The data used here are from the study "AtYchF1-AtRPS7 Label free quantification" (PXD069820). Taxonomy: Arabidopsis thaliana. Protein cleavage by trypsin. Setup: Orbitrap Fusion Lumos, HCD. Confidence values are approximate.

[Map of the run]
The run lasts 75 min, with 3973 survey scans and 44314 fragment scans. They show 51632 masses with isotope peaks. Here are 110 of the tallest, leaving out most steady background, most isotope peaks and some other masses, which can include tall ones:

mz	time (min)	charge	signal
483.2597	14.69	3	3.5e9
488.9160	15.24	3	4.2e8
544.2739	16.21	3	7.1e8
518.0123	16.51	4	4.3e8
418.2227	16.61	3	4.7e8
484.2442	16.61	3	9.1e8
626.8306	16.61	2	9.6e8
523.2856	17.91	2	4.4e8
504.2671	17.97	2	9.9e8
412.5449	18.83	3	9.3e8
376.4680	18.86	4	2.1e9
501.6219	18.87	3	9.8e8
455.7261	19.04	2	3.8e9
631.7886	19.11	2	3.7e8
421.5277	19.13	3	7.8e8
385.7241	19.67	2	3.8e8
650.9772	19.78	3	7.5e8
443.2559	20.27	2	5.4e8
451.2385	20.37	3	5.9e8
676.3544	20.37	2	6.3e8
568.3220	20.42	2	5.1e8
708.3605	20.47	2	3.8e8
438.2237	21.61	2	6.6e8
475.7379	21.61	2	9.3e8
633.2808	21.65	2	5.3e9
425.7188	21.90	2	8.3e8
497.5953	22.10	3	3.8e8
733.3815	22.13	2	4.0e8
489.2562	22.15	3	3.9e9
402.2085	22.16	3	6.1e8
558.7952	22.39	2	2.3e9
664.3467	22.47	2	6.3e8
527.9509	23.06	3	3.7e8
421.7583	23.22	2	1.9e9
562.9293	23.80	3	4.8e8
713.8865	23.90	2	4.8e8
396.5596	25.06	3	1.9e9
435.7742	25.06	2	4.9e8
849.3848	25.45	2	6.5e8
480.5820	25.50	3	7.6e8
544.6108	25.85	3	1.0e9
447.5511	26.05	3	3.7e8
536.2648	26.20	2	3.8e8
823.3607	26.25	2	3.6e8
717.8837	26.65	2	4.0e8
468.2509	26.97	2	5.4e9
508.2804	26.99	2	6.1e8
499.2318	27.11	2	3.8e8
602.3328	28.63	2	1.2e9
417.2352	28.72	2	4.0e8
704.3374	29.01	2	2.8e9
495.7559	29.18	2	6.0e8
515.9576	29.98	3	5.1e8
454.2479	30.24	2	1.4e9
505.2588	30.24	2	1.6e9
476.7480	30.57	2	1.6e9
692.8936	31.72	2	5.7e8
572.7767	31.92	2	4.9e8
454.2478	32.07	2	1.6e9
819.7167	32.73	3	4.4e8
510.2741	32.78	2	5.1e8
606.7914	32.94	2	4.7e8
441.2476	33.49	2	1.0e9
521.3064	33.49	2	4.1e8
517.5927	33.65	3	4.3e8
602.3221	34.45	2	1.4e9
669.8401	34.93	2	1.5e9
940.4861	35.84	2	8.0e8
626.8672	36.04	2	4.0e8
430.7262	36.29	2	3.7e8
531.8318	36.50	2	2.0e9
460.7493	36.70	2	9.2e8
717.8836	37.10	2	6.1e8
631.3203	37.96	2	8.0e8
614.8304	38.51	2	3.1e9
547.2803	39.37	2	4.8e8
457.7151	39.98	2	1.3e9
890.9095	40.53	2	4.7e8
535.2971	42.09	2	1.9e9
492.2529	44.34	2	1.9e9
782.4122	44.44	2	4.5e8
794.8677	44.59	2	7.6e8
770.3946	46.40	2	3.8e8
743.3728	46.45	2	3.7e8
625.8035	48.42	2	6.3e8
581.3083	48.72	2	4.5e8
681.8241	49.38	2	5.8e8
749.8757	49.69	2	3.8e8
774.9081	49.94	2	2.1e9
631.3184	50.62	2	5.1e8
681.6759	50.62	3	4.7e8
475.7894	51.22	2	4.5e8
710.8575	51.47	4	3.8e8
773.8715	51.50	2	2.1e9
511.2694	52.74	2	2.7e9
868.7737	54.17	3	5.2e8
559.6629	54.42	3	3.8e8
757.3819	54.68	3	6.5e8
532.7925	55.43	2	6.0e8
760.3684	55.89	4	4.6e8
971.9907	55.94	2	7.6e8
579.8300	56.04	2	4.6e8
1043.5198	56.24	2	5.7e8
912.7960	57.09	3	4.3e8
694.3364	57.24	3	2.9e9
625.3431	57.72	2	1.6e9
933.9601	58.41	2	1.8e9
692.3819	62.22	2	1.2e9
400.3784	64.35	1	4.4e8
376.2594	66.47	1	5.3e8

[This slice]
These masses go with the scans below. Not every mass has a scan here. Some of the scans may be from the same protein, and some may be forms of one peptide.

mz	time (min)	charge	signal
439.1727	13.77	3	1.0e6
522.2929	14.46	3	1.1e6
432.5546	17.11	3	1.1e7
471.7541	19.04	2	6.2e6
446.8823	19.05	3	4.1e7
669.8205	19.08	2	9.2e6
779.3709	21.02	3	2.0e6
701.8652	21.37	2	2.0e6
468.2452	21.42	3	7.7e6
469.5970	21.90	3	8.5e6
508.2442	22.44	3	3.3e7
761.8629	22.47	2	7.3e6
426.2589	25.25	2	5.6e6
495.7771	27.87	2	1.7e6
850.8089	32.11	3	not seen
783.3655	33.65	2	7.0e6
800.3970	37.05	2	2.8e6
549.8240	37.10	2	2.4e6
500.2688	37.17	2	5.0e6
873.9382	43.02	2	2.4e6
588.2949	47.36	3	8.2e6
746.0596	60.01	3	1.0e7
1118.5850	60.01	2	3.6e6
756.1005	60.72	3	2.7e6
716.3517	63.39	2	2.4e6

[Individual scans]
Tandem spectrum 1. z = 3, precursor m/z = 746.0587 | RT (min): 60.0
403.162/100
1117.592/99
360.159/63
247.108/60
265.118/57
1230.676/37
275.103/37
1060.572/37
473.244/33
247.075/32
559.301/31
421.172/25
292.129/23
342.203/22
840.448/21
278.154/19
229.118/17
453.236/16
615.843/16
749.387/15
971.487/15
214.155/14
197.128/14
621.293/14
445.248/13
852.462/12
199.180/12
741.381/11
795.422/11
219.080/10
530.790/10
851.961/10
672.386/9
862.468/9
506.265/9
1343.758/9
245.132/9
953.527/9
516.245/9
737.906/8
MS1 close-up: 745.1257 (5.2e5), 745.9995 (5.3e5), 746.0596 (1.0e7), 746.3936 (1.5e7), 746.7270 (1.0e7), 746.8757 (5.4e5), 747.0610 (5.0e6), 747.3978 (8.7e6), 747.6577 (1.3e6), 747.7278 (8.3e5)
Matches:
- EYQIIDMLIGPTLKDEVMK, very high
Source protein: Small ribosomal subunit protein uS5x (RPS2C, P49688)
Identified fragments:
403.162/100 <b3-H2O>
1117.592/99 <y10>
360.159/63 <int(IDM)>
247.108/60 <unknown>
265.118/57 <a2>
1230.676/37 <y11>
275.103/37 <b2-H2O>
1060.572/37 <y9>
473.244/33 <int(IIDM)>
247.075/32 <int(DM)>
559.301/31 <y10^2>
421.172/25 <b3>
292.129/23 <int(YQ)>
342.203/22 <int(IID)>
840.448/21 <unknown>
278.154/19 <y2>
229.118/17 <int(ID)>
453.236/16 <unknown>
615.843/16 <y11^2>
749.387/15 <y6>
971.487/15 <unknown>
214.155/14 <unknown>
197.128/14 <unknown>
621.293/14 <y5>
445.248/13 <unknown>
852.462/12 <y15^2 iso1>
199.180/12 <unknown>
741.381/11 <unknown>
795.422/11 <y14^2>
219.080/10 <int(DM-CO)>
530.790/10 <y9^2>
851.961/10 <y15^2>
672.386/9 <y12^2>
862.468/9 <y7>
506.265/9 <y4>
1343.758/9 <y12>
245.132/9 <int(ML)>
953.527/9 <unknown>
516.245/9 <b4-H2O>
737.906/8 <y13^2>

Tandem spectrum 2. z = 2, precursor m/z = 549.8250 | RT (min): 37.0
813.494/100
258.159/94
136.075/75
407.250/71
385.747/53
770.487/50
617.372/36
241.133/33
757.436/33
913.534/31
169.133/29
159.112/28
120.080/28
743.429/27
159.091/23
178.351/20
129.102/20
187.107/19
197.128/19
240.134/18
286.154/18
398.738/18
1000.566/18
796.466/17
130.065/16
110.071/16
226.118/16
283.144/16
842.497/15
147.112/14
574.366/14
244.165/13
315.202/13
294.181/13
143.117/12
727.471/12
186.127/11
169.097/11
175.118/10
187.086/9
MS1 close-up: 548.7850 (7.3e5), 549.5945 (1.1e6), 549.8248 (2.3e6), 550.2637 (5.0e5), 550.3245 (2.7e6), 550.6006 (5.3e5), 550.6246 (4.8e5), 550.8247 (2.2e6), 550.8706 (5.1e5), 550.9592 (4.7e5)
Matches:
- WVPVTK[Carbamyl]LGR, very low
Source protein: Small ribosomal subunit protein uS5x (RPS2C, P49688) (or a close relative), if the peptide is right
Identified fragments:
813.494/100 <y7>
258.159/94 <a2>
136.075/75 <unknown>
407.250/71 <y7^2>
385.747/53 <unknown>
770.487/50 <unknown>
617.372/36 <y5>
241.133/33 <unknown>
757.436/33 <unknown>
913.534/31 <unknown>
169.133/29 <unknown>
159.112/28 <unknown>
120.080/28 <unknown>
743.429/27 <unknown>
159.091/23 <immonium W>
178.351/20 <unknown>
129.102/20 <unknown>
187.107/19 <unknown>
197.128/19 <unknown>
240.134/18 <unknown>
286.154/18 <b2>
398.738/18 <y7-NH3^2>
1000.566/18 <unknown>
796.466/17 <y7-NH3>
130.065/16 <unknown>
110.071/16 <unknown>
226.118/16 <unknown>
283.144/16 <unknown>
842.497/15 <unknown>
147.112/14 <unknown>
574.366/14 <unknown>
244.165/13 <unknown>
315.202/13 <unknown>
294.181/13 <unknown>
143.117/12 <unknown>
727.471/12 <unknown>
186.127/11 <unknown>
169.097/11 <unknown>
175.118/10 <y1>
187.086/9 <unknown>

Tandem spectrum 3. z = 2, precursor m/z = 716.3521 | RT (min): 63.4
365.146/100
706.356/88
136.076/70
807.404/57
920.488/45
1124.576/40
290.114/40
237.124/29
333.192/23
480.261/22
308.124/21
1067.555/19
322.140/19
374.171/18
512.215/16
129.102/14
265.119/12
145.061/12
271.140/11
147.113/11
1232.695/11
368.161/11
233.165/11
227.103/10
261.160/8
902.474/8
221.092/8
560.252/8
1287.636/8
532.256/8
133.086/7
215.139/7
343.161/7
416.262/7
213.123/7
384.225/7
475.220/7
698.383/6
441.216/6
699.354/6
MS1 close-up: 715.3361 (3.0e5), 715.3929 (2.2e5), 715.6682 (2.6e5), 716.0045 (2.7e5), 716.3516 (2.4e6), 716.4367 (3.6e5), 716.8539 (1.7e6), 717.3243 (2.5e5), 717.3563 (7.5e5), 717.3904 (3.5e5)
Matches:
- [Carbamyl]-TYGFLTPEFWK, high
Source protein: Small ribosomal subunit protein uS5x (RPS2C, P49688) (or a close relative)
Identified fragments:
365.146/100 <b3>
706.356/88 <y5>
136.076/70 <immonium Y>
807.404/57 <y6>
920.488/45 <y7>
1124.576/40 <y9>
290.114/40 <b2-H2O>
237.124/29 <unknown>
333.192/23 <y2>
480.261/22 <y3>
308.124/21 <b2>
1067.555/19 <y8>
322.140/19 <unknown>
374.171/18 <int(PEF)>
512.215/16 <b4>
129.102/14 <y1-H2O>
265.119/12 <unknown>
145.061/12 <b1>
271.140/11 <unknown>
147.113/11 <y1>
1232.695/11 <unknown>
368.161/11 <int(YGF)>
233.165/11 <int(FL-CO)>
227.103/10 <int(PE)>
261.160/8 <int(FL)>
902.474/8 <y7-H2O>
221.092/8 <int(YG)>
560.252/8 <int(PEFW)>
1287.636/8 <y10>
532.256/8 <unknown>
133.086/7 <unknown>
215.139/7 <int(LT)>
343.161/7 <unknown>
416.262/7 <unknown>
213.123/7 <unknown>
384.225/7 <unknown>
475.220/7 <int(TPEF)>
698.383/6 <unknown>
441.216/6 <unknown>
699.354/6 <unknown>

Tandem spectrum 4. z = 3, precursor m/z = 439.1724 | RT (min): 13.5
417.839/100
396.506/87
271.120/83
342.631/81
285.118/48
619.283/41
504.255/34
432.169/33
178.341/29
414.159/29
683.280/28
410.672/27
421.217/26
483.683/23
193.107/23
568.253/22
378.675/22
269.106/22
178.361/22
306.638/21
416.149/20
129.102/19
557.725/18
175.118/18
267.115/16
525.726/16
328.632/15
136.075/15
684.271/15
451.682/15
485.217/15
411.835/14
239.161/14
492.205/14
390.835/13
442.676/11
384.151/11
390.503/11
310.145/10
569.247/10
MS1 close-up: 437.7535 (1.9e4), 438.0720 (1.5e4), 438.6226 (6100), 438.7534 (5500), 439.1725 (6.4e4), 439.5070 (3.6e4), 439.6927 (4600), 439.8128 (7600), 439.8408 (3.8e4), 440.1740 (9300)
Matches:
- HMYHDM[Oxidation]YM[Oxidation]R, very high
Source protein: Large ribosomal subunit protein eL19x (RPL19A, Q9SRX2)
Identified fragments:
417.839/100 <precursor-CH4SO^3>
396.506/87 <unknown>
271.120/83 <unknown>
342.631/81 <b5^2>
285.118/48 <b4^2>
619.283/41 <unknown>
504.255/34 <unknown>
432.169/33 <b3>
178.341/29 <unknown>
414.159/29 <b3-H2O>
683.280/28 <y5-CH4SO>
410.672/27 <y6-CH4SO^2>
421.217/26 <y3-CH4SO>
483.683/23 <unknown>
193.107/23 <unknown>
568.253/22 <y4-CH4SO>
378.675/22 <unknown>
269.106/22 <b2>
178.361/22 <unknown>
306.638/21 <unknown>
416.149/20 <b6^2>
129.102/19 <unknown>
557.725/18 <unknown>
175.118/18 <y1>
267.115/16 <unknown>
525.726/16 <unknown>
328.632/15 <unknown>
136.075/15 <immonium Y>
684.271/15 <unknown>
451.682/15 <unknown>
485.217/15 <y3>
411.835/14 <unknown>
239.161/14 <unknown>
492.205/14 <unknown>
390.835/13 <unknown>
442.676/11 <y6^2>
384.151/11 <unknown>
390.503/11 <unknown>
310.145/10 <unknown>
569.247/10 <unknown>

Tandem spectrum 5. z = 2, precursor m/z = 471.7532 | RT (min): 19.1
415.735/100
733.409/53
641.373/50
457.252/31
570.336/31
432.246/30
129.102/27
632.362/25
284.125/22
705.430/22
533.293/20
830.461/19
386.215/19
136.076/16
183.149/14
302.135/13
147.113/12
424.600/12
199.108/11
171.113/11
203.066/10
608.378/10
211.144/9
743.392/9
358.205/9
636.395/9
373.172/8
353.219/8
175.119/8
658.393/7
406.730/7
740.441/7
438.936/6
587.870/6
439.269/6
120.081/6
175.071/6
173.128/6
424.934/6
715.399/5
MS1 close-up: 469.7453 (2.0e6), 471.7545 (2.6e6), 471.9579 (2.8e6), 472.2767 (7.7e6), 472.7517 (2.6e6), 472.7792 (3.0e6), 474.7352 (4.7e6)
Matches:
- DSVALAGGPR, very high
Source protein: Peroxidase 44 (PER44, Q93V93)
Identified fragments:
415.735/100 <unknown>
733.409/53 <unknown>
641.373/50 <y7>
457.252/31 <y5>
570.336/31 <y6>
432.246/30 <unknown>
129.102/27 <unknown>
632.362/25 <unknown>
284.125/22 <b3-H2O>
705.430/22 <unknown>
533.293/20 <unknown>
830.461/19 <unknown>
386.215/19 <y4>
136.076/16 <unknown>
183.149/14 <unknown>
302.135/13 <b3>
147.113/12 <unknown>
424.600/12 <unknown>
199.108/11 <unknown>
171.113/11 <unknown>
203.066/10 <b2>
608.378/10 <unknown>
211.144/9 <unknown>
743.392/9 <unknown>
358.205/9 <unknown>
636.395/9 <unknown>
373.172/8 <b4>
353.219/8 <unknown>
175.119/8 <y1>
658.393/7 <unknown>
406.730/7 <unknown>
740.441/7 <y8>
438.936/6 <unknown>
587.870/6 <unknown>
439.269/6 <unknown>
120.081/6 <unknown>
175.071/6 <a2>
173.128/6 <unknown>
424.934/6 <unknown>
715.399/5 <unknown>
Apparently also in the isolation window: LPTVTPSTK/2 at m/z 472.28, with 147.11 -> y1, 211.14 -> b2, 432.25 -> y4, 533.29 -> y5, 632.36 -> y6, 733.41 -> y7, 830.46 -> y8

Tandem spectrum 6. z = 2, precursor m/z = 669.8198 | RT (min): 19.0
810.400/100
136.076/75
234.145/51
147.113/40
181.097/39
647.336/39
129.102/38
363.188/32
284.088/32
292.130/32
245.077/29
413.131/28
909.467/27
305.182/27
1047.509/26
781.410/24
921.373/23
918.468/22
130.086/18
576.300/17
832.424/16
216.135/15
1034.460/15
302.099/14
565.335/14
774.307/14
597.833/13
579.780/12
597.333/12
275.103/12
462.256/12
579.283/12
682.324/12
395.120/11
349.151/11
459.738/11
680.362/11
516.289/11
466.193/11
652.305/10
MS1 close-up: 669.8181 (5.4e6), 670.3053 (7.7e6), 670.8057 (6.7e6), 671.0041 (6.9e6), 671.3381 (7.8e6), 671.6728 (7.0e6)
Matches:
- YQEHTDFLASK, very high
Source protein: Small ribosomal subunit protein uS5x (RPS2C, P49688)
Identified fragments:
810.400/100 <unknown>
136.076/75 <immonium Y>
234.145/51 <y2>
147.113/40 <y1>
181.097/39 <unknown>
647.336/39 <unknown>
129.102/38 <y1-H2O>
363.188/32 <unknown>
284.088/32 <unknown>
292.130/32 <b2>
245.077/29 <unknown>
413.131/28 <unknown>
909.467/27 <unknown>
305.182/27 <y3>
1047.509/26 <y9>
781.410/24 <y7>
921.373/23 <b7>
918.468/22 <y8>
130.086/18 <y1-NH3>
576.300/17 <unknown>
832.424/16 <unknown>
216.135/15 <y2-H2O>
1034.460/15 <b8>
302.099/14 <unknown>
565.335/14 <y5>
774.307/14 <b6>
597.833/13 <unknown>
579.780/12 <y10-NH3^2>
597.333/12 <unknown>
275.103/12 <b2-NH3>
462.256/12 <unknown>
579.283/12 <y10-H2O^2>
682.324/12 <unknown>
395.120/11 <unknown>
349.151/11 <unknown>
459.738/11 <y8^2>
680.362/11 <y6>
516.289/11 <unknown>
466.193/11 <unknown>
652.305/10 <unknown>

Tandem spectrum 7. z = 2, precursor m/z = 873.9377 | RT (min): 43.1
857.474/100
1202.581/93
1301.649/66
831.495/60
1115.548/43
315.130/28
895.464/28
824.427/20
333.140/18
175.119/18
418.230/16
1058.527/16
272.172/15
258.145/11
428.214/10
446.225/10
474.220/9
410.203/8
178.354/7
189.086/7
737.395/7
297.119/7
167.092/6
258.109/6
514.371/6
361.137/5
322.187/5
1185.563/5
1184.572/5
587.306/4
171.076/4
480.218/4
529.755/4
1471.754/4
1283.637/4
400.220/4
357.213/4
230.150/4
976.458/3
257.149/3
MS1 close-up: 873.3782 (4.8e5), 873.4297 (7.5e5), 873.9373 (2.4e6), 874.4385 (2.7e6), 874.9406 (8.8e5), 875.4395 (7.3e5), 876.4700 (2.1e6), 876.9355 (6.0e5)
Matches:
- STSGIVSGYASSNTLFR, very high
Source protein: Peroxidase 44 (PER44, Q93V93)
Identified fragments:
857.474/100 <unknown>
1202.581/93 <y11>
1301.649/66 <y12>
831.495/60 <unknown>
1115.548/43 <y10>
315.130/28 <b4-H2O>
895.464/28 <y8>
824.427/20 <y7>
333.140/18 <b4>
175.119/18 <y1>
418.230/16 <a5>
1058.527/16 <y9>
272.172/15 <unknown>
258.145/11 <int(SGI)>
428.214/10 <b5-H2O>
446.225/10 <b5>
474.220/9 <unknown>
410.203/8 <unknown>
178.354/7 <unknown>
189.086/7 <b2>
737.395/7 <y6>
297.119/7 <unknown>
167.092/6 <unknown>
258.109/6 <b3-H2O>
514.371/6 <unknown>
361.137/5 <unknown>
322.187/5 <y2>
1185.563/5 <y11-NH3>
1184.572/5 <y11-H2O>
587.306/4 <unknown>
171.076/4 <b2-H2O>
480.218/4 <unknown>
529.755/4 <unknown>
1471.754/4 <y14>
1283.637/4 <y12-H2O>
400.220/4 <unknown>
357.213/4 <int(SGIV)>
230.150/4 <unknown>
976.458/3 <unknown>
257.149/3 <unknown>

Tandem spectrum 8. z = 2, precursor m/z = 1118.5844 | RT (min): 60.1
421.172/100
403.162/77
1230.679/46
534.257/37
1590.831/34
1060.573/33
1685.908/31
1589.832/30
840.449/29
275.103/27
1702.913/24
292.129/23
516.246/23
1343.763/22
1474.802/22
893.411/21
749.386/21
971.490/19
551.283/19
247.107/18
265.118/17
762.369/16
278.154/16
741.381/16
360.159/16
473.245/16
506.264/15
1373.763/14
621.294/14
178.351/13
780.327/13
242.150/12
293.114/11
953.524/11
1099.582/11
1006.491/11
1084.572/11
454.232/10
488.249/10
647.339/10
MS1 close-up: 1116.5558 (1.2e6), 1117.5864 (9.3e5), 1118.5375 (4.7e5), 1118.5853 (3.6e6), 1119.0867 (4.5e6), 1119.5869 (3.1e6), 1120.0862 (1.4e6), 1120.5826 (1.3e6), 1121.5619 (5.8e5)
The same neutral mass as scan 1, at another charge and at about the same time. Shared peaks include scan 1's b3, y2, y4, y5, y6, y9, y11 and y12.
Matches:
- EYQIIDMLIGPTLKDEVMK, very high
Source protein: Small ribosomal subunit protein uS5x (RPS2C, P49688)
Identified fragments:
421.172/100 <b3>
403.162/77 <b3-H2O>
1230.679/46 <y11>
534.257/37 <b4>
1590.831/34 <y14 iso1>
1060.573/33 <y9>
1685.908/31 <unknown>
1589.832/30 <y14>
840.449/29 <unknown>
275.103/27 <b2-H2O>
1702.913/24 <y15>
292.129/23 <int(YQ)>
516.246/23 <b4-H2O>
1343.763/22 <y12>
1474.802/22 <y13>
893.411/21 <b7>
749.386/21 <y6>
971.490/19 <unknown>
551.283/19 <unknown>
247.107/18 <unknown>
265.118/17 <a2>
762.369/16 <b6>
278.154/16 <y2>
741.381/16 <unknown>
360.159/16 <int(IDM)>
473.245/16 <int(IIDM)>
506.264/15 <y4>
1373.763/14 <unknown>
621.294/14 <y5>
178.351/13 <unknown>
780.327/13 <unknown>
242.150/12 <int(QI)>
293.114/11 <b2>
953.524/11 <unknown>
1099.582/11 <y10-H2O>
1006.491/11 <b8>
1084.572/11 <unknown>
454.232/10 <unknown>
488.249/10 <y4-H2O>
647.339/10 <b5>

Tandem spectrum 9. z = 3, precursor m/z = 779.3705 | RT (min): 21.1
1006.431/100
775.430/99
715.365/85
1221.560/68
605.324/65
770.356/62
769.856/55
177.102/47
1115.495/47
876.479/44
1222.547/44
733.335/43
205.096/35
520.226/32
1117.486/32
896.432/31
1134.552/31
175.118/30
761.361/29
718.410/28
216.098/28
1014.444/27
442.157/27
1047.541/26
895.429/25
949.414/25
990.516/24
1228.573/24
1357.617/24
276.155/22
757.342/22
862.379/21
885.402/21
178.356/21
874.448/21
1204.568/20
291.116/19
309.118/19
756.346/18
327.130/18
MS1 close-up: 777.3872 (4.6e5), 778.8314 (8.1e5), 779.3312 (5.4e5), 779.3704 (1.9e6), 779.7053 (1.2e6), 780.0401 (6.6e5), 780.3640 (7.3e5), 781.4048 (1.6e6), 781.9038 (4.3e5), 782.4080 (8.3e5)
Matches:
- ESQDEAGKGGGVSSGNTGLSETLR, high
Source protein: Monothiol glutaredoxin-S17 (GRXS17, Q9ZPH2)
Identified fragments:
1006.431/100 <unknown>
775.430/99 <y7>
715.365/85 <unknown>
1221.560/68 <unknown>
605.324/65 <y5>
770.356/62 <unknown>
769.856/55 <unknown>
177.102/47 <unknown>
1115.495/47 <b12>
876.479/44 <y8>
1222.547/44 <unknown>
733.335/43 <unknown>
205.096/35 <unknown>
520.226/32 <unknown>
1117.486/32 <unknown>
896.432/31 <unknown>
1134.552/31 <unknown>
175.118/30 <y1>
761.361/29 <unknown>
718.410/28 <y6>
216.098/28 <unknown>
1014.444/27 <unknown>
442.157/27 <b4-H2O>
1047.541/26 <y10>
895.429/25 <unknown>
949.414/25 <unknown>
990.516/24 <y9>
1228.573/24 <unknown>
1357.617/24 <unknown>
276.155/22 <unknown>
757.342/22 <unknown>
862.379/21 <unknown>
885.402/21 <unknown>
178.356/21 <unknown>
874.448/21 <y19^2>
1204.568/20 <y12-NH3>
291.116/19 <unknown>
309.118/19 <unknown>
756.346/18 <unknown>
327.130/18 <b3-H2O>

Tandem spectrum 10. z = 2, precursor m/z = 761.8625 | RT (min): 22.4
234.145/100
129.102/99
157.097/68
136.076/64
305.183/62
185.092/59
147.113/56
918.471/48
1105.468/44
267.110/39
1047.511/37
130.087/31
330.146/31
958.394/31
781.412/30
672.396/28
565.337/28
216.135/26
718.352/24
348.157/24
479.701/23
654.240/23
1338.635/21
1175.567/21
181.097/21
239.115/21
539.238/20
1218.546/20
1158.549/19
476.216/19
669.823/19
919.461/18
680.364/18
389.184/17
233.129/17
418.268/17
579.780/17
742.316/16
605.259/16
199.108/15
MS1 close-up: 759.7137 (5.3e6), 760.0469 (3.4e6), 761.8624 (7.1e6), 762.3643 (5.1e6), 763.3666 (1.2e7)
Relative to scan 6, the neutral mass is about 184.09 Da heavier. Recurring here: scan 6's y1, y2, y3, y5, y6, y7, y8 and y9. Moved by the same mass: scan 6's b2 to 476.22 (b4 here), b6 to 958.39 (b8 here), b7 to 1105.47 (b9 here), b8 to 1218.55 (b10 here).
Matches:
- SPYQEHTDFLASK, very high
Source protein: Small ribosomal subunit protein uS5x (RPS2C, P49688)
Identified fragments:
234.145/100 <y2>
129.102/99 <y1-H2O>
157.097/68 <a2>
136.076/64 <immonium Y>
305.183/62 <y3>
185.092/59 <b2>
147.113/56 <y1>
918.471/48 <y8>
1105.468/44 <b9>
267.110/39 <int(EH)>
1047.511/37 <y9>
130.087/31 <y1-NH3>
330.146/31 <b3-H2O>
958.394/31 <b8>
781.412/30 <y7>
672.396/28 <unknown>
565.337/28 <y5>
216.135/26 <y2-H2O>
718.352/24 <y12^2>
348.157/24 <b3>
479.701/23 <b8^2>
654.240/23 <unknown>
1338.635/21 <y11>
1175.567/21 <y10>
181.097/21 <unknown>
239.115/21 <int(HT)>
539.238/20 <unknown>
1218.546/20 <b10>
1158.549/19 <y10-NH3>
476.216/19 <b4>
669.823/19 <y11^2>
919.461/18 <unknown>
680.364/18 <y6>
389.184/17 <int(PYQ)>
233.129/17 <unknown>
418.268/17 <y4>
579.780/17 <y10-NH3^2>
742.316/16 <b6>
605.259/16 <b5>
199.108/15 <unknown>

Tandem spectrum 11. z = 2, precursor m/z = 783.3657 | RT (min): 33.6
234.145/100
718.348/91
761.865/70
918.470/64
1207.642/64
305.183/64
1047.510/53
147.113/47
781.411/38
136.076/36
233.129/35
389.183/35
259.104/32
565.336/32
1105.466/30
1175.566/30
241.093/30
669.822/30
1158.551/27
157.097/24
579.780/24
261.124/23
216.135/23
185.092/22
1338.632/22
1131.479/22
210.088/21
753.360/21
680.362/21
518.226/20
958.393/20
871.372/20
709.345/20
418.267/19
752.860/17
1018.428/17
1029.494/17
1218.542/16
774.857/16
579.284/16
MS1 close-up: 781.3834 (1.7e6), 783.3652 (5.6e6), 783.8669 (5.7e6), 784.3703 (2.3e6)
Against scan 10, this peptide measures about 43.01 Da heavier. Shared peaks include that scan's y6, y7, y8, y9, y10, y11, y11^2 and y12^2.
Matches:
- [Carbamyl]-SPYQEHTDFLASK, high
Source protein: Small ribosomal subunit protein uS5x (RPS2C, P49688)
Identified fragments:
234.145/100 <y2>
718.348/91 <y12^2>
761.865/70 <unknown>
918.470/64 <y8>
1207.642/64 <unknown>
305.183/64 <y3>
1047.510/53 <y9>
147.113/47 <y1>
781.411/38 <y7>
136.076/36 <immonium Y>
233.129/35 <int(PY-CO)>
389.183/35 <int(PYQ)>
259.104/32 <unknown>
565.336/32 <y5>
1105.466/30 <unknown>
1175.566/30 <y10>
241.093/30 <unknown>
669.822/30 <y11^2>
1158.551/27 <y10-NH3>
157.097/24 <unknown>
579.780/24 <y10-NH3^2>
261.124/23 <int(PY)>
216.135/23 <y2-H2O>
185.092/22 <unknown>
1338.632/22 <y11>
1131.479/22 <unknown>
210.088/21 <b2-H2O>
753.360/21 <unknown>
680.362/21 <y6>
518.226/20 <int(PYQE)>
958.393/20 <unknown>
871.372/20 <unknown>
709.345/20 <y12-H2O^2>
418.267/19 <y4>
752.860/17 <unknown>
1018.428/17 <unknown>
1029.494/17 <y9-H2O>
1218.542/16 <unknown>
774.857/16 <precursor-NH3^2>
579.284/16 <y10-H2O^2>

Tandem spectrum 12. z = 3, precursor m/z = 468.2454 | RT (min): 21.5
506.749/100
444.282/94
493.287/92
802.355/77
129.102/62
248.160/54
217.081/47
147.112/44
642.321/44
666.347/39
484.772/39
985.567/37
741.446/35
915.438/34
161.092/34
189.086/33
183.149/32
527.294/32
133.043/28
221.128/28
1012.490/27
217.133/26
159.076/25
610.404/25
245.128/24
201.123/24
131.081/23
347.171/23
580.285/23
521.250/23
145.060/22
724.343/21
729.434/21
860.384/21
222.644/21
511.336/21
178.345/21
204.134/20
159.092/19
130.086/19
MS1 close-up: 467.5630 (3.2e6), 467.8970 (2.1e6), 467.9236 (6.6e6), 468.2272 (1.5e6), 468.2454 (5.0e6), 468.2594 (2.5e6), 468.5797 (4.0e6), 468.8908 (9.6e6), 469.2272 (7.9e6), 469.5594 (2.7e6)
Matches:
- ASEEEKWVPVTK, very high
Source protein: Small ribosomal subunit protein uS5x (RPS2C, P49688)
Identified fragments:
506.749/100 <unknown>
444.282/94 <y4>
493.287/92 <unknown>
802.355/77 <unknown>
129.102/62 <y1-H2O>
248.160/54 <y2>
217.081/47 <unknown>
147.112/44 <y1>
642.321/44 <unknown>
666.347/39 <y11^2>
484.772/39 <unknown>
985.567/37 <unknown>
741.446/35 <unknown>
915.438/34 <unknown>
161.092/34 <unknown>
189.086/33 <unknown>
183.149/32 <unknown>
527.294/32 <unknown>
133.043/28 <unknown>
221.128/28 <unknown>
1012.490/27 <unknown>
217.133/26 <unknown>
159.076/25 <b2>
610.404/25 <unknown>
245.128/24 <unknown>
201.123/24 <unknown>
131.081/23 <a2>
347.171/23 <unknown>
580.285/23 <unknown>
521.250/23 <unknown>
145.060/22 <unknown>
724.343/21 <unknown>
729.434/21 <y6>
860.384/21 <b7>
222.644/21 <y4^2>
511.336/21 <unknown>
178.345/21 <unknown>
204.134/20 <unknown>
159.092/19 <immonium W>
130.086/19 <y1-NH3>
Apparently also in the isolation window: SGTFPLC[Carbamidomethyl]DGSHVK/3 at m/z 468.89, with 145.06 -> b2, 527.29 -> y5, 642.32 -> y6, 802.36 -> y7, 915.44 -> y8, 1012.49 -> y9

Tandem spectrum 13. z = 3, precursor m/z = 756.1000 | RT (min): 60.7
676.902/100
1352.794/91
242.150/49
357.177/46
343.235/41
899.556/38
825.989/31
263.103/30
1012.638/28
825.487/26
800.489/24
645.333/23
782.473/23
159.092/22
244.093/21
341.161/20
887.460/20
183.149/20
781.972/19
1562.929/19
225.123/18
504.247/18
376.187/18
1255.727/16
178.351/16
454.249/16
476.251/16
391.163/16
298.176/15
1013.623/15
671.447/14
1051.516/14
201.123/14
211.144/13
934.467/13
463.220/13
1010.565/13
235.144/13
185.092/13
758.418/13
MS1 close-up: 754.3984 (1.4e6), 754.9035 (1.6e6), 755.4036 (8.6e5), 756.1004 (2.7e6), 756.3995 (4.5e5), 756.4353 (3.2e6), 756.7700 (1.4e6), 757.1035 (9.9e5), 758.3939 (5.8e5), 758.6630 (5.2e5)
Matches:
- IQDFISPLPGWIVESLKPVK, very high
Source protein: Protein TEEBE (TEB, O22940)
Identified fragments:
676.902/100 <y12^2>
1352.794/91 <y12>
242.150/49 <b2>
357.177/46 <b3>
343.235/41 <y3>
899.556/38 <y8>
825.989/31 <y15^2 iso1>
263.103/30 <int(DF)>
1012.638/28 <y9>
825.487/26 <y15^2>
800.489/24 <y7>
645.333/23 <unknown>
782.473/23 <y7-H2O>
159.092/22 <immonium W>
244.093/21 <int(QD)>
341.161/20 <int(PGW)>
887.460/20 <unknown>
183.149/20 <int(PL-CO)>
781.972/19 <y14^2>
1562.929/19 <y14>
225.123/18 <b2-NH3>
504.247/18 <b4>
376.187/18 <int(DFI)>
1255.727/16 <unknown>
178.351/16 <unknown>
454.249/16 <int(LPGW)>
476.251/16 <a4>
391.163/16 <int(QDF)>
298.176/15 <int(ISP)>
1013.623/15 <unknown>
671.447/14 <y6>
1051.516/14 <unknown>
201.123/14 <int(IS)>
211.144/13 <int(PL)>
934.467/13 <unknown>
463.220/13 <int(DFIS)>
1010.565/13 <unknown>
235.144/13 <unknown>
185.092/13 <int(SP)>
758.418/13 <unknown>

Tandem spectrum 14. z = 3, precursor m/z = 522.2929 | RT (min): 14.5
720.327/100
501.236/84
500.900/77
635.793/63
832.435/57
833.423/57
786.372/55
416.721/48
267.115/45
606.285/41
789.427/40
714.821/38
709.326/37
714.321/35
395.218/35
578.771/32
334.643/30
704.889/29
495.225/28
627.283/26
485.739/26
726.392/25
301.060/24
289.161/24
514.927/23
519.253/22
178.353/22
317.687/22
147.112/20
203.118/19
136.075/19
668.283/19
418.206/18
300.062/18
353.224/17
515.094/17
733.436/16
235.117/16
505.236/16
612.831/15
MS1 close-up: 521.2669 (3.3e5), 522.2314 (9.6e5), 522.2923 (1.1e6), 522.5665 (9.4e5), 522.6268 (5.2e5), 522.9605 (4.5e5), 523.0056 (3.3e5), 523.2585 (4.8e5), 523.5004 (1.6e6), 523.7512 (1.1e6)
Matches:
- IGKPHTVPC[Carbamidomethyl]KVTGK[Carbamyl], very low
- IGKPHTVPC[Carbamidomethyl]K[Carbamyl]VTGK, very low
Same sequence; the site is what is uncertain.
Source protein: Small ribosomal subunit protein uS5x (RPS2C, P49688) (or a close relative), if the peptide is right
Identified fragments under the best match:
720.327/100 <unknown>
501.236/84 <unknown>
500.900/77 <unknown>
635.793/63 <unknown>
832.435/57 <y7>
833.423/57 <unknown>
786.372/55 <unknown>
416.721/48 <y7^2>
267.115/45 <unknown>
606.285/41 <unknown>
789.427/40 <unknown>
714.821/38 <unknown>
709.326/37 <unknown>
714.321/35 <unknown>
395.218/35 <unknown>
578.771/32 <unknown>
334.643/30 <unknown>
704.889/29 <unknown>
495.225/28 <unknown>
627.283/26 <unknown>
485.739/26 <unknown>
726.392/25 <y13^2>
301.060/24 <unknown>
289.161/24 <unknown>
514.927/23 <unknown>
519.253/22 <unknown>
178.353/22 <unknown>
317.687/22 <b6^2>
147.112/20 <unknown>
203.118/19 <unknown>
136.075/19 <unknown>
668.283/19 <unknown>
418.206/18 <unknown>
300.062/18 <unknown>
353.224/17 <unknown>
515.094/17 <unknown>
733.436/16 <b7>
235.117/16 <unknown>
505.236/16 <unknown>
612.831/15 <unknown>

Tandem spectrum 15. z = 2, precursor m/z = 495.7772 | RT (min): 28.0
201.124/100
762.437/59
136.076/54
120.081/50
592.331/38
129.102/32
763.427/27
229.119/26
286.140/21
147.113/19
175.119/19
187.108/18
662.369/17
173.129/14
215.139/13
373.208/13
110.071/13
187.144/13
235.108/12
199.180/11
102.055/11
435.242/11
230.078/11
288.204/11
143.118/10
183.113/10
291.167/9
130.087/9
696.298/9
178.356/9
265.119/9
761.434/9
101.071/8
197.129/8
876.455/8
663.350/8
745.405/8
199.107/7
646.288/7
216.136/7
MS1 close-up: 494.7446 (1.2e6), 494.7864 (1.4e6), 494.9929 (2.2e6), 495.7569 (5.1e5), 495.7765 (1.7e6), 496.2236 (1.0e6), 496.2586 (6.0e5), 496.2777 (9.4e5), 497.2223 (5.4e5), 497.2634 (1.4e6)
Matches:
- DLGITTVGSK, very high
Source protein: Monothiol glutaredoxin-S17 (GRXS17, Q9ZPH2)
Identified fragments:
201.124/100 <a2>
762.437/59 <y8>
136.076/54 <unknown>
120.081/50 <unknown>
592.331/38 <y6>
129.102/32 <y1-H2O>
763.427/27 <unknown>
229.119/26 <b2>
286.140/21 <b3>
147.113/19 <y1>
175.119/19 <unknown>
187.108/18 <unknown>
662.369/17 <unknown>
173.129/14 <unknown>
215.139/13 <int(IT)>
373.208/13 <y4-NH3>
110.071/13 <unknown>
187.144/13 <int(IT-CO)>
235.108/12 <unknown>
199.180/11 <unknown>
102.055/11 <unknown>
435.242/11 <unknown>
230.078/11 <unknown>
288.204/11 <unknown>
143.118/10 <unknown>
183.113/10 <unknown>
291.167/9 <y3>
130.087/9 <y1-NH3>
696.298/9 <unknown>
178.356/9 <unknown>
265.119/9 <unknown>
761.434/9 <unknown>
101.071/8 <unknown>
197.129/8 <int(IT-H2O)>
876.455/8 <unknown>
663.350/8 <unknown>
745.405/8 <y8-NH3>
199.107/7 <unknown>
646.288/7 <unknown>
216.136/7 <y2-H2O>

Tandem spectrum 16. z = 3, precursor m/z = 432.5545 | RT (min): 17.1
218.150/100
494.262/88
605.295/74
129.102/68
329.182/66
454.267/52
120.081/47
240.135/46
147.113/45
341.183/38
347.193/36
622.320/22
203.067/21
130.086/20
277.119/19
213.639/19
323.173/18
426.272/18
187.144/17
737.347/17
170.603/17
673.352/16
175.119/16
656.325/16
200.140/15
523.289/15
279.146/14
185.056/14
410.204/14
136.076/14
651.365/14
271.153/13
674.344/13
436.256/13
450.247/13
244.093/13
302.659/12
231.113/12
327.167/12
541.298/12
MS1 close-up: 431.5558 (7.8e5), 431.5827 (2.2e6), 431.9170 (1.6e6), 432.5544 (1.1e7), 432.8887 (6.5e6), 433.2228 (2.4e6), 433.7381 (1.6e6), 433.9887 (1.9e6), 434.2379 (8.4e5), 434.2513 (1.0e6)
Matches:
- EKTLSDQFEAK, very high
Source protein: Large ribosomal subunit protein eL19x (RPL19A, Q9SRX2) (or a close relative)
Identified fragments:
218.150/100 <y2>
494.262/88 <y4>
605.295/74 <y5-NH3>
129.102/68 <y1-H2O>
329.182/66 <y3-H2O>
454.267/52 <b4-H2O>
120.081/47 <immonium F>
240.135/46 <b2-H2O>
147.113/45 <y1>
341.183/38 <b3-H2O>
347.193/36 <y3>
622.320/22 <y5>
203.067/21 <int(SD)>
130.086/20 <y1-NH3>
277.119/19 <int(FE)>
213.639/19 <unknown>
323.173/18 <unknown>
426.272/18 <unknown>
187.144/17 <unknown>
737.347/17 <y6>
170.603/17 <unknown>
673.352/16 <unknown>
175.119/16 <unknown>
656.325/16 <b6-H2O>
200.140/15 <y2-H2O>
523.289/15 <unknown>
279.146/14 <unknown>
185.056/14 <int(SD-H2O)>
410.204/14 <unknown>
136.076/14 <unknown>
651.365/14 <unknown>
271.153/13 <b5-H2O^2>
674.344/13 <unknown>
436.256/13 <unknown>
450.247/13 <unknown>
244.093/13 <int(DQ)>
302.659/12 <y5-H2O^2>
231.113/12 <unknown>
327.167/12 <unknown>
541.298/12 <b5-H2O>

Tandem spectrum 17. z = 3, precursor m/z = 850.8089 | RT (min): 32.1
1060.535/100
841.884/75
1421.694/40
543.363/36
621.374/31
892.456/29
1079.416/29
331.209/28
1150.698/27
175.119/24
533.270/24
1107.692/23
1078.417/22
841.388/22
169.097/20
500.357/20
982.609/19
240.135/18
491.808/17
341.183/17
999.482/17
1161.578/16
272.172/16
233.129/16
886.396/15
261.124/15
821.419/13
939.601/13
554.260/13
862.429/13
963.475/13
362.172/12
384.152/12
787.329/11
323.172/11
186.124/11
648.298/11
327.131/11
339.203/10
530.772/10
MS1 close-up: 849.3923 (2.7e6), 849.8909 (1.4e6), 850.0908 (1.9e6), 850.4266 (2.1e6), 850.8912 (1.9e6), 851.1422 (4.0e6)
Matches:
- GPGGDVAPVAAPAPAATPAPTAAVPK[Carbamyl]KK, very low
- GPGGDVAPVAAPAPAATPAPTAAVPKK[Carbamyl]K, very low
Same sequence; the site is what is uncertain.
Source protein: Large ribosomal subunit protein eL19x (RPL19A, Q9SRX2), if the peptide is right
Identified fragments under the best match:
1060.535/100 <unknown>
841.884/75 <unknown>
1421.694/40 <unknown>
543.363/36 <y4>
621.374/31 <unknown>
892.456/29 <b11>
1079.416/29 <unknown>
331.209/28 <unknown>
1150.698/27 <y11>
175.119/24 <unknown>
533.270/24 <unknown>
1107.692/23 <unknown>
1078.417/22 <unknown>
841.388/22 <unknown>
169.097/20 <unknown>
500.357/20 <unknown>
982.609/19 <y9>
240.135/18 <int(AAP)>
491.808/17 <y9^2>
341.183/17 <int(PAAT)>
999.482/17 <unknown>
1161.578/16 <unknown>
272.172/16 <unknown>
233.129/16 <unknown>
886.396/15 <unknown>
261.124/15 <unknown>
821.419/13 <b10>
939.601/13 <unknown>
554.260/13 <b7>
862.429/13 <unknown>
963.475/13 <unknown>
362.172/12 <unknown>
384.152/12 <b5>
787.329/11 <unknown>
323.172/11 <unknown>
186.124/11 <unknown>
648.298/11 <unknown>
327.131/11 <int(PGGD)>
339.203/10 <int(APVA)>
530.772/10 <unknown>

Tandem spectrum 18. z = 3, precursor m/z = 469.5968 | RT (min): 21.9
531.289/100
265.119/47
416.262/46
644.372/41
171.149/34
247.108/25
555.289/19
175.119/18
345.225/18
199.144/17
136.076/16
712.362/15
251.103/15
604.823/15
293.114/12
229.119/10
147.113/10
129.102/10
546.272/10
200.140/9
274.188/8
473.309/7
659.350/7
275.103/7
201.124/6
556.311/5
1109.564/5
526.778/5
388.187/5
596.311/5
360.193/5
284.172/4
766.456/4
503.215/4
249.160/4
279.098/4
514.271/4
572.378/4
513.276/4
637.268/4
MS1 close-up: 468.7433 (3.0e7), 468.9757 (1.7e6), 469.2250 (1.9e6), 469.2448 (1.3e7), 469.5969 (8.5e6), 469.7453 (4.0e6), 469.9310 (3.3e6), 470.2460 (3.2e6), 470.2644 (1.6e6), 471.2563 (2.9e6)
Matches:
- VVVGDGNGHVGLGVK, very high
Source protein: Small ribosomal subunit protein uS5x (RPS2C, P49688) (or a close relative)
Identified fragments:
531.289/100 <unknown>
265.119/47 <unknown>
416.262/46 <unknown>
644.372/41 <unknown>
171.149/34 <a2>
247.108/25 <unknown>
555.289/19 <y12^2>
175.119/18 <unknown>
345.225/18 <unknown>
199.144/17 <b2>
136.076/16 <unknown>
712.362/15 <unknown>
251.103/15 <unknown>
604.823/15 <y13^2>
293.114/12 <unknown>
229.119/10 <unknown>
147.113/10 <y1>
129.102/10 <y1-H2O>
546.272/10 <unknown>
200.140/9 <unknown>
274.188/8 <unknown>
473.309/7 <y5>
659.350/7 <unknown>
275.103/7 <unknown>
201.124/6 <unknown>
556.311/5 <unknown>
1109.564/5 <y12>
526.778/5 <y11^2>
388.187/5 <unknown>
596.311/5 <y13-NH3^2>
360.193/5 <unknown>
284.172/4 <unknown>
766.456/4 <y8>
503.215/4 <unknown>
249.160/4 <unknown>
279.098/4 <unknown>
514.271/4 <unknown>
572.378/4 <y6>
513.276/4 <unknown>
637.268/4 <unknown>

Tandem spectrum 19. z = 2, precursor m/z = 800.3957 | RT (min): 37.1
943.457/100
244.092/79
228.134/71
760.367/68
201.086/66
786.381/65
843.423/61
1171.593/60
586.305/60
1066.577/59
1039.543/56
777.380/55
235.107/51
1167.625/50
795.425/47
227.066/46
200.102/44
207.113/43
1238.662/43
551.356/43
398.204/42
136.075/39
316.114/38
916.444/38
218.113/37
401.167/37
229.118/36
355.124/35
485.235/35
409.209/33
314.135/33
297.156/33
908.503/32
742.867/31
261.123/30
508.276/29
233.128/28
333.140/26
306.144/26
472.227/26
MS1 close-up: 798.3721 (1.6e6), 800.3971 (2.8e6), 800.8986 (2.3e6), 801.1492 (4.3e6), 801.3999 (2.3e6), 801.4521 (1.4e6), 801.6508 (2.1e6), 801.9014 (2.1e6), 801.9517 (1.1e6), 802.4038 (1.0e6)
Matches:
- [Carbamyl]-ALSTSKPDPVVEDQA, low
Source protein: Small ribosomal subunit protein uS5x (RPS2C, P49688), if the peptide is right
Identified fragments:
943.457/100 <unknown>
244.092/79 <unknown>
228.134/71 <b2>
760.367/68 <unknown>
201.086/66 <y2-NH3>
786.381/65 <unknown>
843.423/61 <b8>
1171.593/60 <unknown>
586.305/60 <unknown>
1066.577/59 <unknown>
1039.543/56 <b10>
777.380/55 <unknown>
235.107/51 <unknown>
1167.625/50 <unknown>
795.425/47 <unknown>
227.066/46 <unknown>
200.102/44 <y2-H2O>
207.113/43 <unknown>
1238.662/43 <unknown>
551.356/43 <unknown>
398.204/42 <b4-H2O>
136.075/39 <unknown>
316.114/38 <y3-NH3>
916.444/38 <unknown>
218.113/37 <y2>
401.167/37 <unknown>
229.118/36 <unknown>
355.124/35 <unknown>
485.235/35 <b5-H2O>
409.209/33 <int(PDPV)>
314.135/33 <unknown>
297.156/33 <b3-H2O>
908.503/32 <unknown>
742.867/31 <unknown>
261.123/30 <unknown>
508.276/29 <int(PDPVV)>
233.128/28 <unknown>
333.140/26 <y3>
306.144/26 <unknown>
472.227/26 <unknown>

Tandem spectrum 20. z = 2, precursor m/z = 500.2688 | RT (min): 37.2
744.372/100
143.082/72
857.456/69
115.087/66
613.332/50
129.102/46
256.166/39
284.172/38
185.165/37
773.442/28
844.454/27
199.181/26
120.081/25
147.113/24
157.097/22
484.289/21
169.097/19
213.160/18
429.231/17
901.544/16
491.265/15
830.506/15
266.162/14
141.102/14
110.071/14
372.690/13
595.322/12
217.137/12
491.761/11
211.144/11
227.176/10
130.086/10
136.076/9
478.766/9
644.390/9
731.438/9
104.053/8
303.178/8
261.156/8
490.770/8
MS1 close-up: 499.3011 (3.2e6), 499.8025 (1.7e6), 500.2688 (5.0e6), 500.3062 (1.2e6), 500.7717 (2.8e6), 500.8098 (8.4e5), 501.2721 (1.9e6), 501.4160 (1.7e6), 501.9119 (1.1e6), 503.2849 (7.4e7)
Matches:
- [Carbamyl]-VLMESIHK, high
Source protein: Large ribosomal subunit protein eL19x (RPL19A, Q9SRX2) (or a close relative)
Identified fragments:
744.372/100 <y6>
143.082/72 <b1>
857.456/69 <y7>
115.087/66 <a1>
613.332/50 <y5>
129.102/46 <y1-H2O>
256.166/39 <b2>
284.172/38 <y2>
185.165/37 <unknown>
773.442/28 <unknown>
844.454/27 <unknown>
199.181/26 <unknown>
120.081/25 <unknown>
147.113/24 <y1>
157.097/22 <unknown>
484.289/21 <y4>
169.097/19 <unknown>
213.160/18 <unknown>
429.231/17 <y7^2>
901.544/16 <unknown>
491.265/15 <precursor-H2O^2>
830.506/15 <unknown>
266.162/14 <y2-H2O>
141.102/14 <unknown>
110.071/14 <immonium H>
372.690/13 <y6^2>
595.322/12 <y5-H2O>
217.137/12 <unknown>
491.761/11 <precursor-NH3^2>
211.144/11 <unknown>
227.176/10 <unknown>
130.086/10 <y1-NH3>
136.076/9 <unknown>
478.766/9 <unknown>
644.390/9 <unknown>
731.438/9 <unknown>
104.053/8 <immonium M>
303.178/8 <unknown>
261.156/8 <unknown>
490.770/8 <unknown>

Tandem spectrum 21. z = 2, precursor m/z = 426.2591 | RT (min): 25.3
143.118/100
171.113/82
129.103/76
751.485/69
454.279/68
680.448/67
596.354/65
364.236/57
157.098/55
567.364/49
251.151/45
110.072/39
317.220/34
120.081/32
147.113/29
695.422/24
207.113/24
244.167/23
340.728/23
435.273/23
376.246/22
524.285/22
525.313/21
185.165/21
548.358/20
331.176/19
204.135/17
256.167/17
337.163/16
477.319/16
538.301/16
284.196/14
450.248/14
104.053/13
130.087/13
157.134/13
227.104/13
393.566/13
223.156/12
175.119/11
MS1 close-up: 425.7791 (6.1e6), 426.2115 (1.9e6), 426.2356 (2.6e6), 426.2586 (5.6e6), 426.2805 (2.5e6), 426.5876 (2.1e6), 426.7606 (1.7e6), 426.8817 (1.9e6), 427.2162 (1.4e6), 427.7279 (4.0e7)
Matches:
- [Carbamyl]-LVAAGHIK, high
Source protein: Small ribosomal subunit protein uS5x (RPS2C, P49688)
Identified fragments:
143.118/100 <unknown>
171.113/82 <unknown>
129.103/76 <a1>
751.485/69 <unknown>
454.279/68 <y4>
680.448/67 <unknown>
596.354/65 <y6>
364.236/57 <unknown>
157.098/55 <b1>
567.364/49 <unknown>
251.151/45 <unknown>
110.072/39 <immonium H>
317.220/34 <unknown>
120.081/32 <unknown>
147.113/29 <y1>
695.422/24 <y7>
207.113/24 <unknown>
244.167/23 <unknown>
340.728/23 <unknown>
435.273/23 <unknown>
376.246/22 <unknown>
524.285/22 <unknown>
525.313/21 <y5>
185.165/21 <unknown>
548.358/20 <unknown>
331.176/19 <unknown>
204.135/17 <unknown>
256.167/17 <b2>
337.163/16 <int(AAGH)>
477.319/16 <unknown>
538.301/16 <unknown>
284.196/14 <unknown>
450.248/14 <unknown>
104.053/13 <unknown>
130.087/13 <y1-NH3>
157.134/13 <unknown>
227.104/13 <unknown>
393.566/13 <unknown>
223.156/12 <unknown>
175.119/11 <unknown>

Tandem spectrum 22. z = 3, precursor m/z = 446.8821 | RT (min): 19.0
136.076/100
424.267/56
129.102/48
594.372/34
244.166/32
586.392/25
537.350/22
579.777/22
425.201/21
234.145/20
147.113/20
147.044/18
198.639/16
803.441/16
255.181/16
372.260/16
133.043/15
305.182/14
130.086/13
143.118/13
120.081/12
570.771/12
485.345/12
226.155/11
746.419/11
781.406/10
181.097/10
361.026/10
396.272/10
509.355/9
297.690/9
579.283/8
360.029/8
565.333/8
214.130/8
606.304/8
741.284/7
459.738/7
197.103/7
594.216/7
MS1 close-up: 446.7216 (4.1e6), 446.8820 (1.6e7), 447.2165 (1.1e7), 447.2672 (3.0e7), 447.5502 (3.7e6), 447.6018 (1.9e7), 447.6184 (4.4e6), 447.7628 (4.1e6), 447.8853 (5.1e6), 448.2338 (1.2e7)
The same neutral mass as scan 6, at another charge and at about the same time. Shared peaks include that scan's y1, y2, y3, y5, y7 and y8^2.
Matches:
- YQEHTDFLASK, very high
Source protein: Small ribosomal subunit protein uS5x (RPS2C, P49688)
Identified fragments:
136.076/100 <immonium Y>
424.267/56 <unknown>
129.102/48 <y1-H2O>
594.372/34 <unknown>
244.166/32 <unknown>
586.392/25 <unknown>
537.350/22 <unknown>
579.777/22 <y10-NH3^2>
425.201/21 <unknown>
234.145/20 <y2>
147.113/20 <y1>
147.044/18 <unknown>
198.639/16 <unknown>
803.441/16 <unknown>
255.181/16 <unknown>
372.260/16 <unknown>
133.043/15 <unknown>
305.182/14 <y3>
130.086/13 <y1-NH3>
143.118/13 <unknown>
120.081/12 <immonium F>
570.771/12 <unknown>
485.345/12 <unknown>
226.155/11 <unknown>
746.419/11 <unknown>
781.406/10 <y7>
181.097/10 <unknown>
361.026/10 <unknown>
396.272/10 <unknown>
509.355/9 <unknown>
297.690/9 <unknown>
579.283/8 <y10-H2O^2>
360.029/8 <unknown>
565.333/8 <y5>
214.130/8 <unknown>
606.304/8 <unknown>
741.284/7 <unknown>
459.738/7 <y8^2>
197.103/7 <unknown>
594.216/7 <unknown>

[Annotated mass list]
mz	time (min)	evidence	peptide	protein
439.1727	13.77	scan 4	HMYHDM[Oxidation]YM[Oxidation]R	RPL19A
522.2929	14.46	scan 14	IGKPHTVPC[Carbamidomethyl]KVTGK[Carbamyl] (only a guess)	RPS2C (or a close relative), if the peptide is right
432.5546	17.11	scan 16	EKTLSDQFEAK	RPL19A (or a close relative)
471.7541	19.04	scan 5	DSVALAGGPR	PER44
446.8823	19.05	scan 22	YQEHTDFLASK	RPS2C
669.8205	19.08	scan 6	YQEHTDFLASK	RPS2C
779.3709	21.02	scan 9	ESQDEAGKGGGVSSGNTGLSETLR	GRXS17
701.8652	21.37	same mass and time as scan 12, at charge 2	ASEEEKWVPVTK	RPS2C
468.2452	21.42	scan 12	ASEEEKWVPVTK	RPS2C
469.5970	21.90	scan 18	VVVGDGNGHVGLGVK	RPS2C (or a close relative)
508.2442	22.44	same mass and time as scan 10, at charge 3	SPYQEHTDFLASK	RPS2C
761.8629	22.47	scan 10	SPYQEHTDFLASK	RPS2C
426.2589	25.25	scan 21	[Carbamyl]-LVAAGHIK	RPS2C
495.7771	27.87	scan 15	DLGITTVGSK	GRXS17
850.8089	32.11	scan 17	GPGGDVAPVAAPAPAATPAPTAAVPK[Carbamyl]KK (only a guess)	RPL19A, if the peptide is right
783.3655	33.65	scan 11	[Carbamyl]-SPYQEHTDFLASK	RPS2C
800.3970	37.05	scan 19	[Carbamyl]-ALSTSKPDPVVEDQA (only a guess)	RPS2C, if the peptide is right
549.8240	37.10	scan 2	WVPVTK[Carbamyl]LGR (only a guess)	RPS2C (or a close relative), if the peptide is right
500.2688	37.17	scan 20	[Carbamyl]-VLMESIHK	RPL19A (or a close relative)
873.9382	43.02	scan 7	STSGIVSGYASSNTLFR	PER44
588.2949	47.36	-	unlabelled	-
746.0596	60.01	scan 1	EYQIIDMLIGPTLKDEVMK	RPS2C
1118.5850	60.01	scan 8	EYQIIDMLIGPTLKDEVMK	RPS2C
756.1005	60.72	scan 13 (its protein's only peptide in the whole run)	IQDFISPLPGWIVESLKPVK	TEB (rests on one peptide)
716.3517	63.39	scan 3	[Carbamyl]-TYGFLTPEFWK	RPS2C (or a close relative)

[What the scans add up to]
- Scans 1, 3, 6, 8, 10, 11, 12, 18, 21 and 22: 7 peptides of Small ribosomal subunit protein uS5x (RPS2C, P49688). These scans cover residues 48-59, 63-70, 84-102, 122-136, 241-251 and 258-270 of its 285 residues. 2 of the peptides could also come from a close relative. Scans 2, 14 and 19 may belong here too.
- Scans 4, 16 and 20: 3 peptides of Large ribosomal subunit protein eL19x (RPL19A, Q9SRX2). These scans cover residues 118-126, 137-144 and 152-162 of its 214 residues. 2 of the peptides could also come from a close relative. Scan 17 may belong here too.
- Scans 5 and 7: 2 peptides of Peroxidase 44 (PER44, Q93V93). These scans cover residues 126-135 and 262-278 of its 310 residues.
- Scans 9 and 15: 2 peptides of Monothiol glutaredoxin-S17 (GRXS17, Q9ZPH2). These scans cover residues 251-284 of its 488 residues.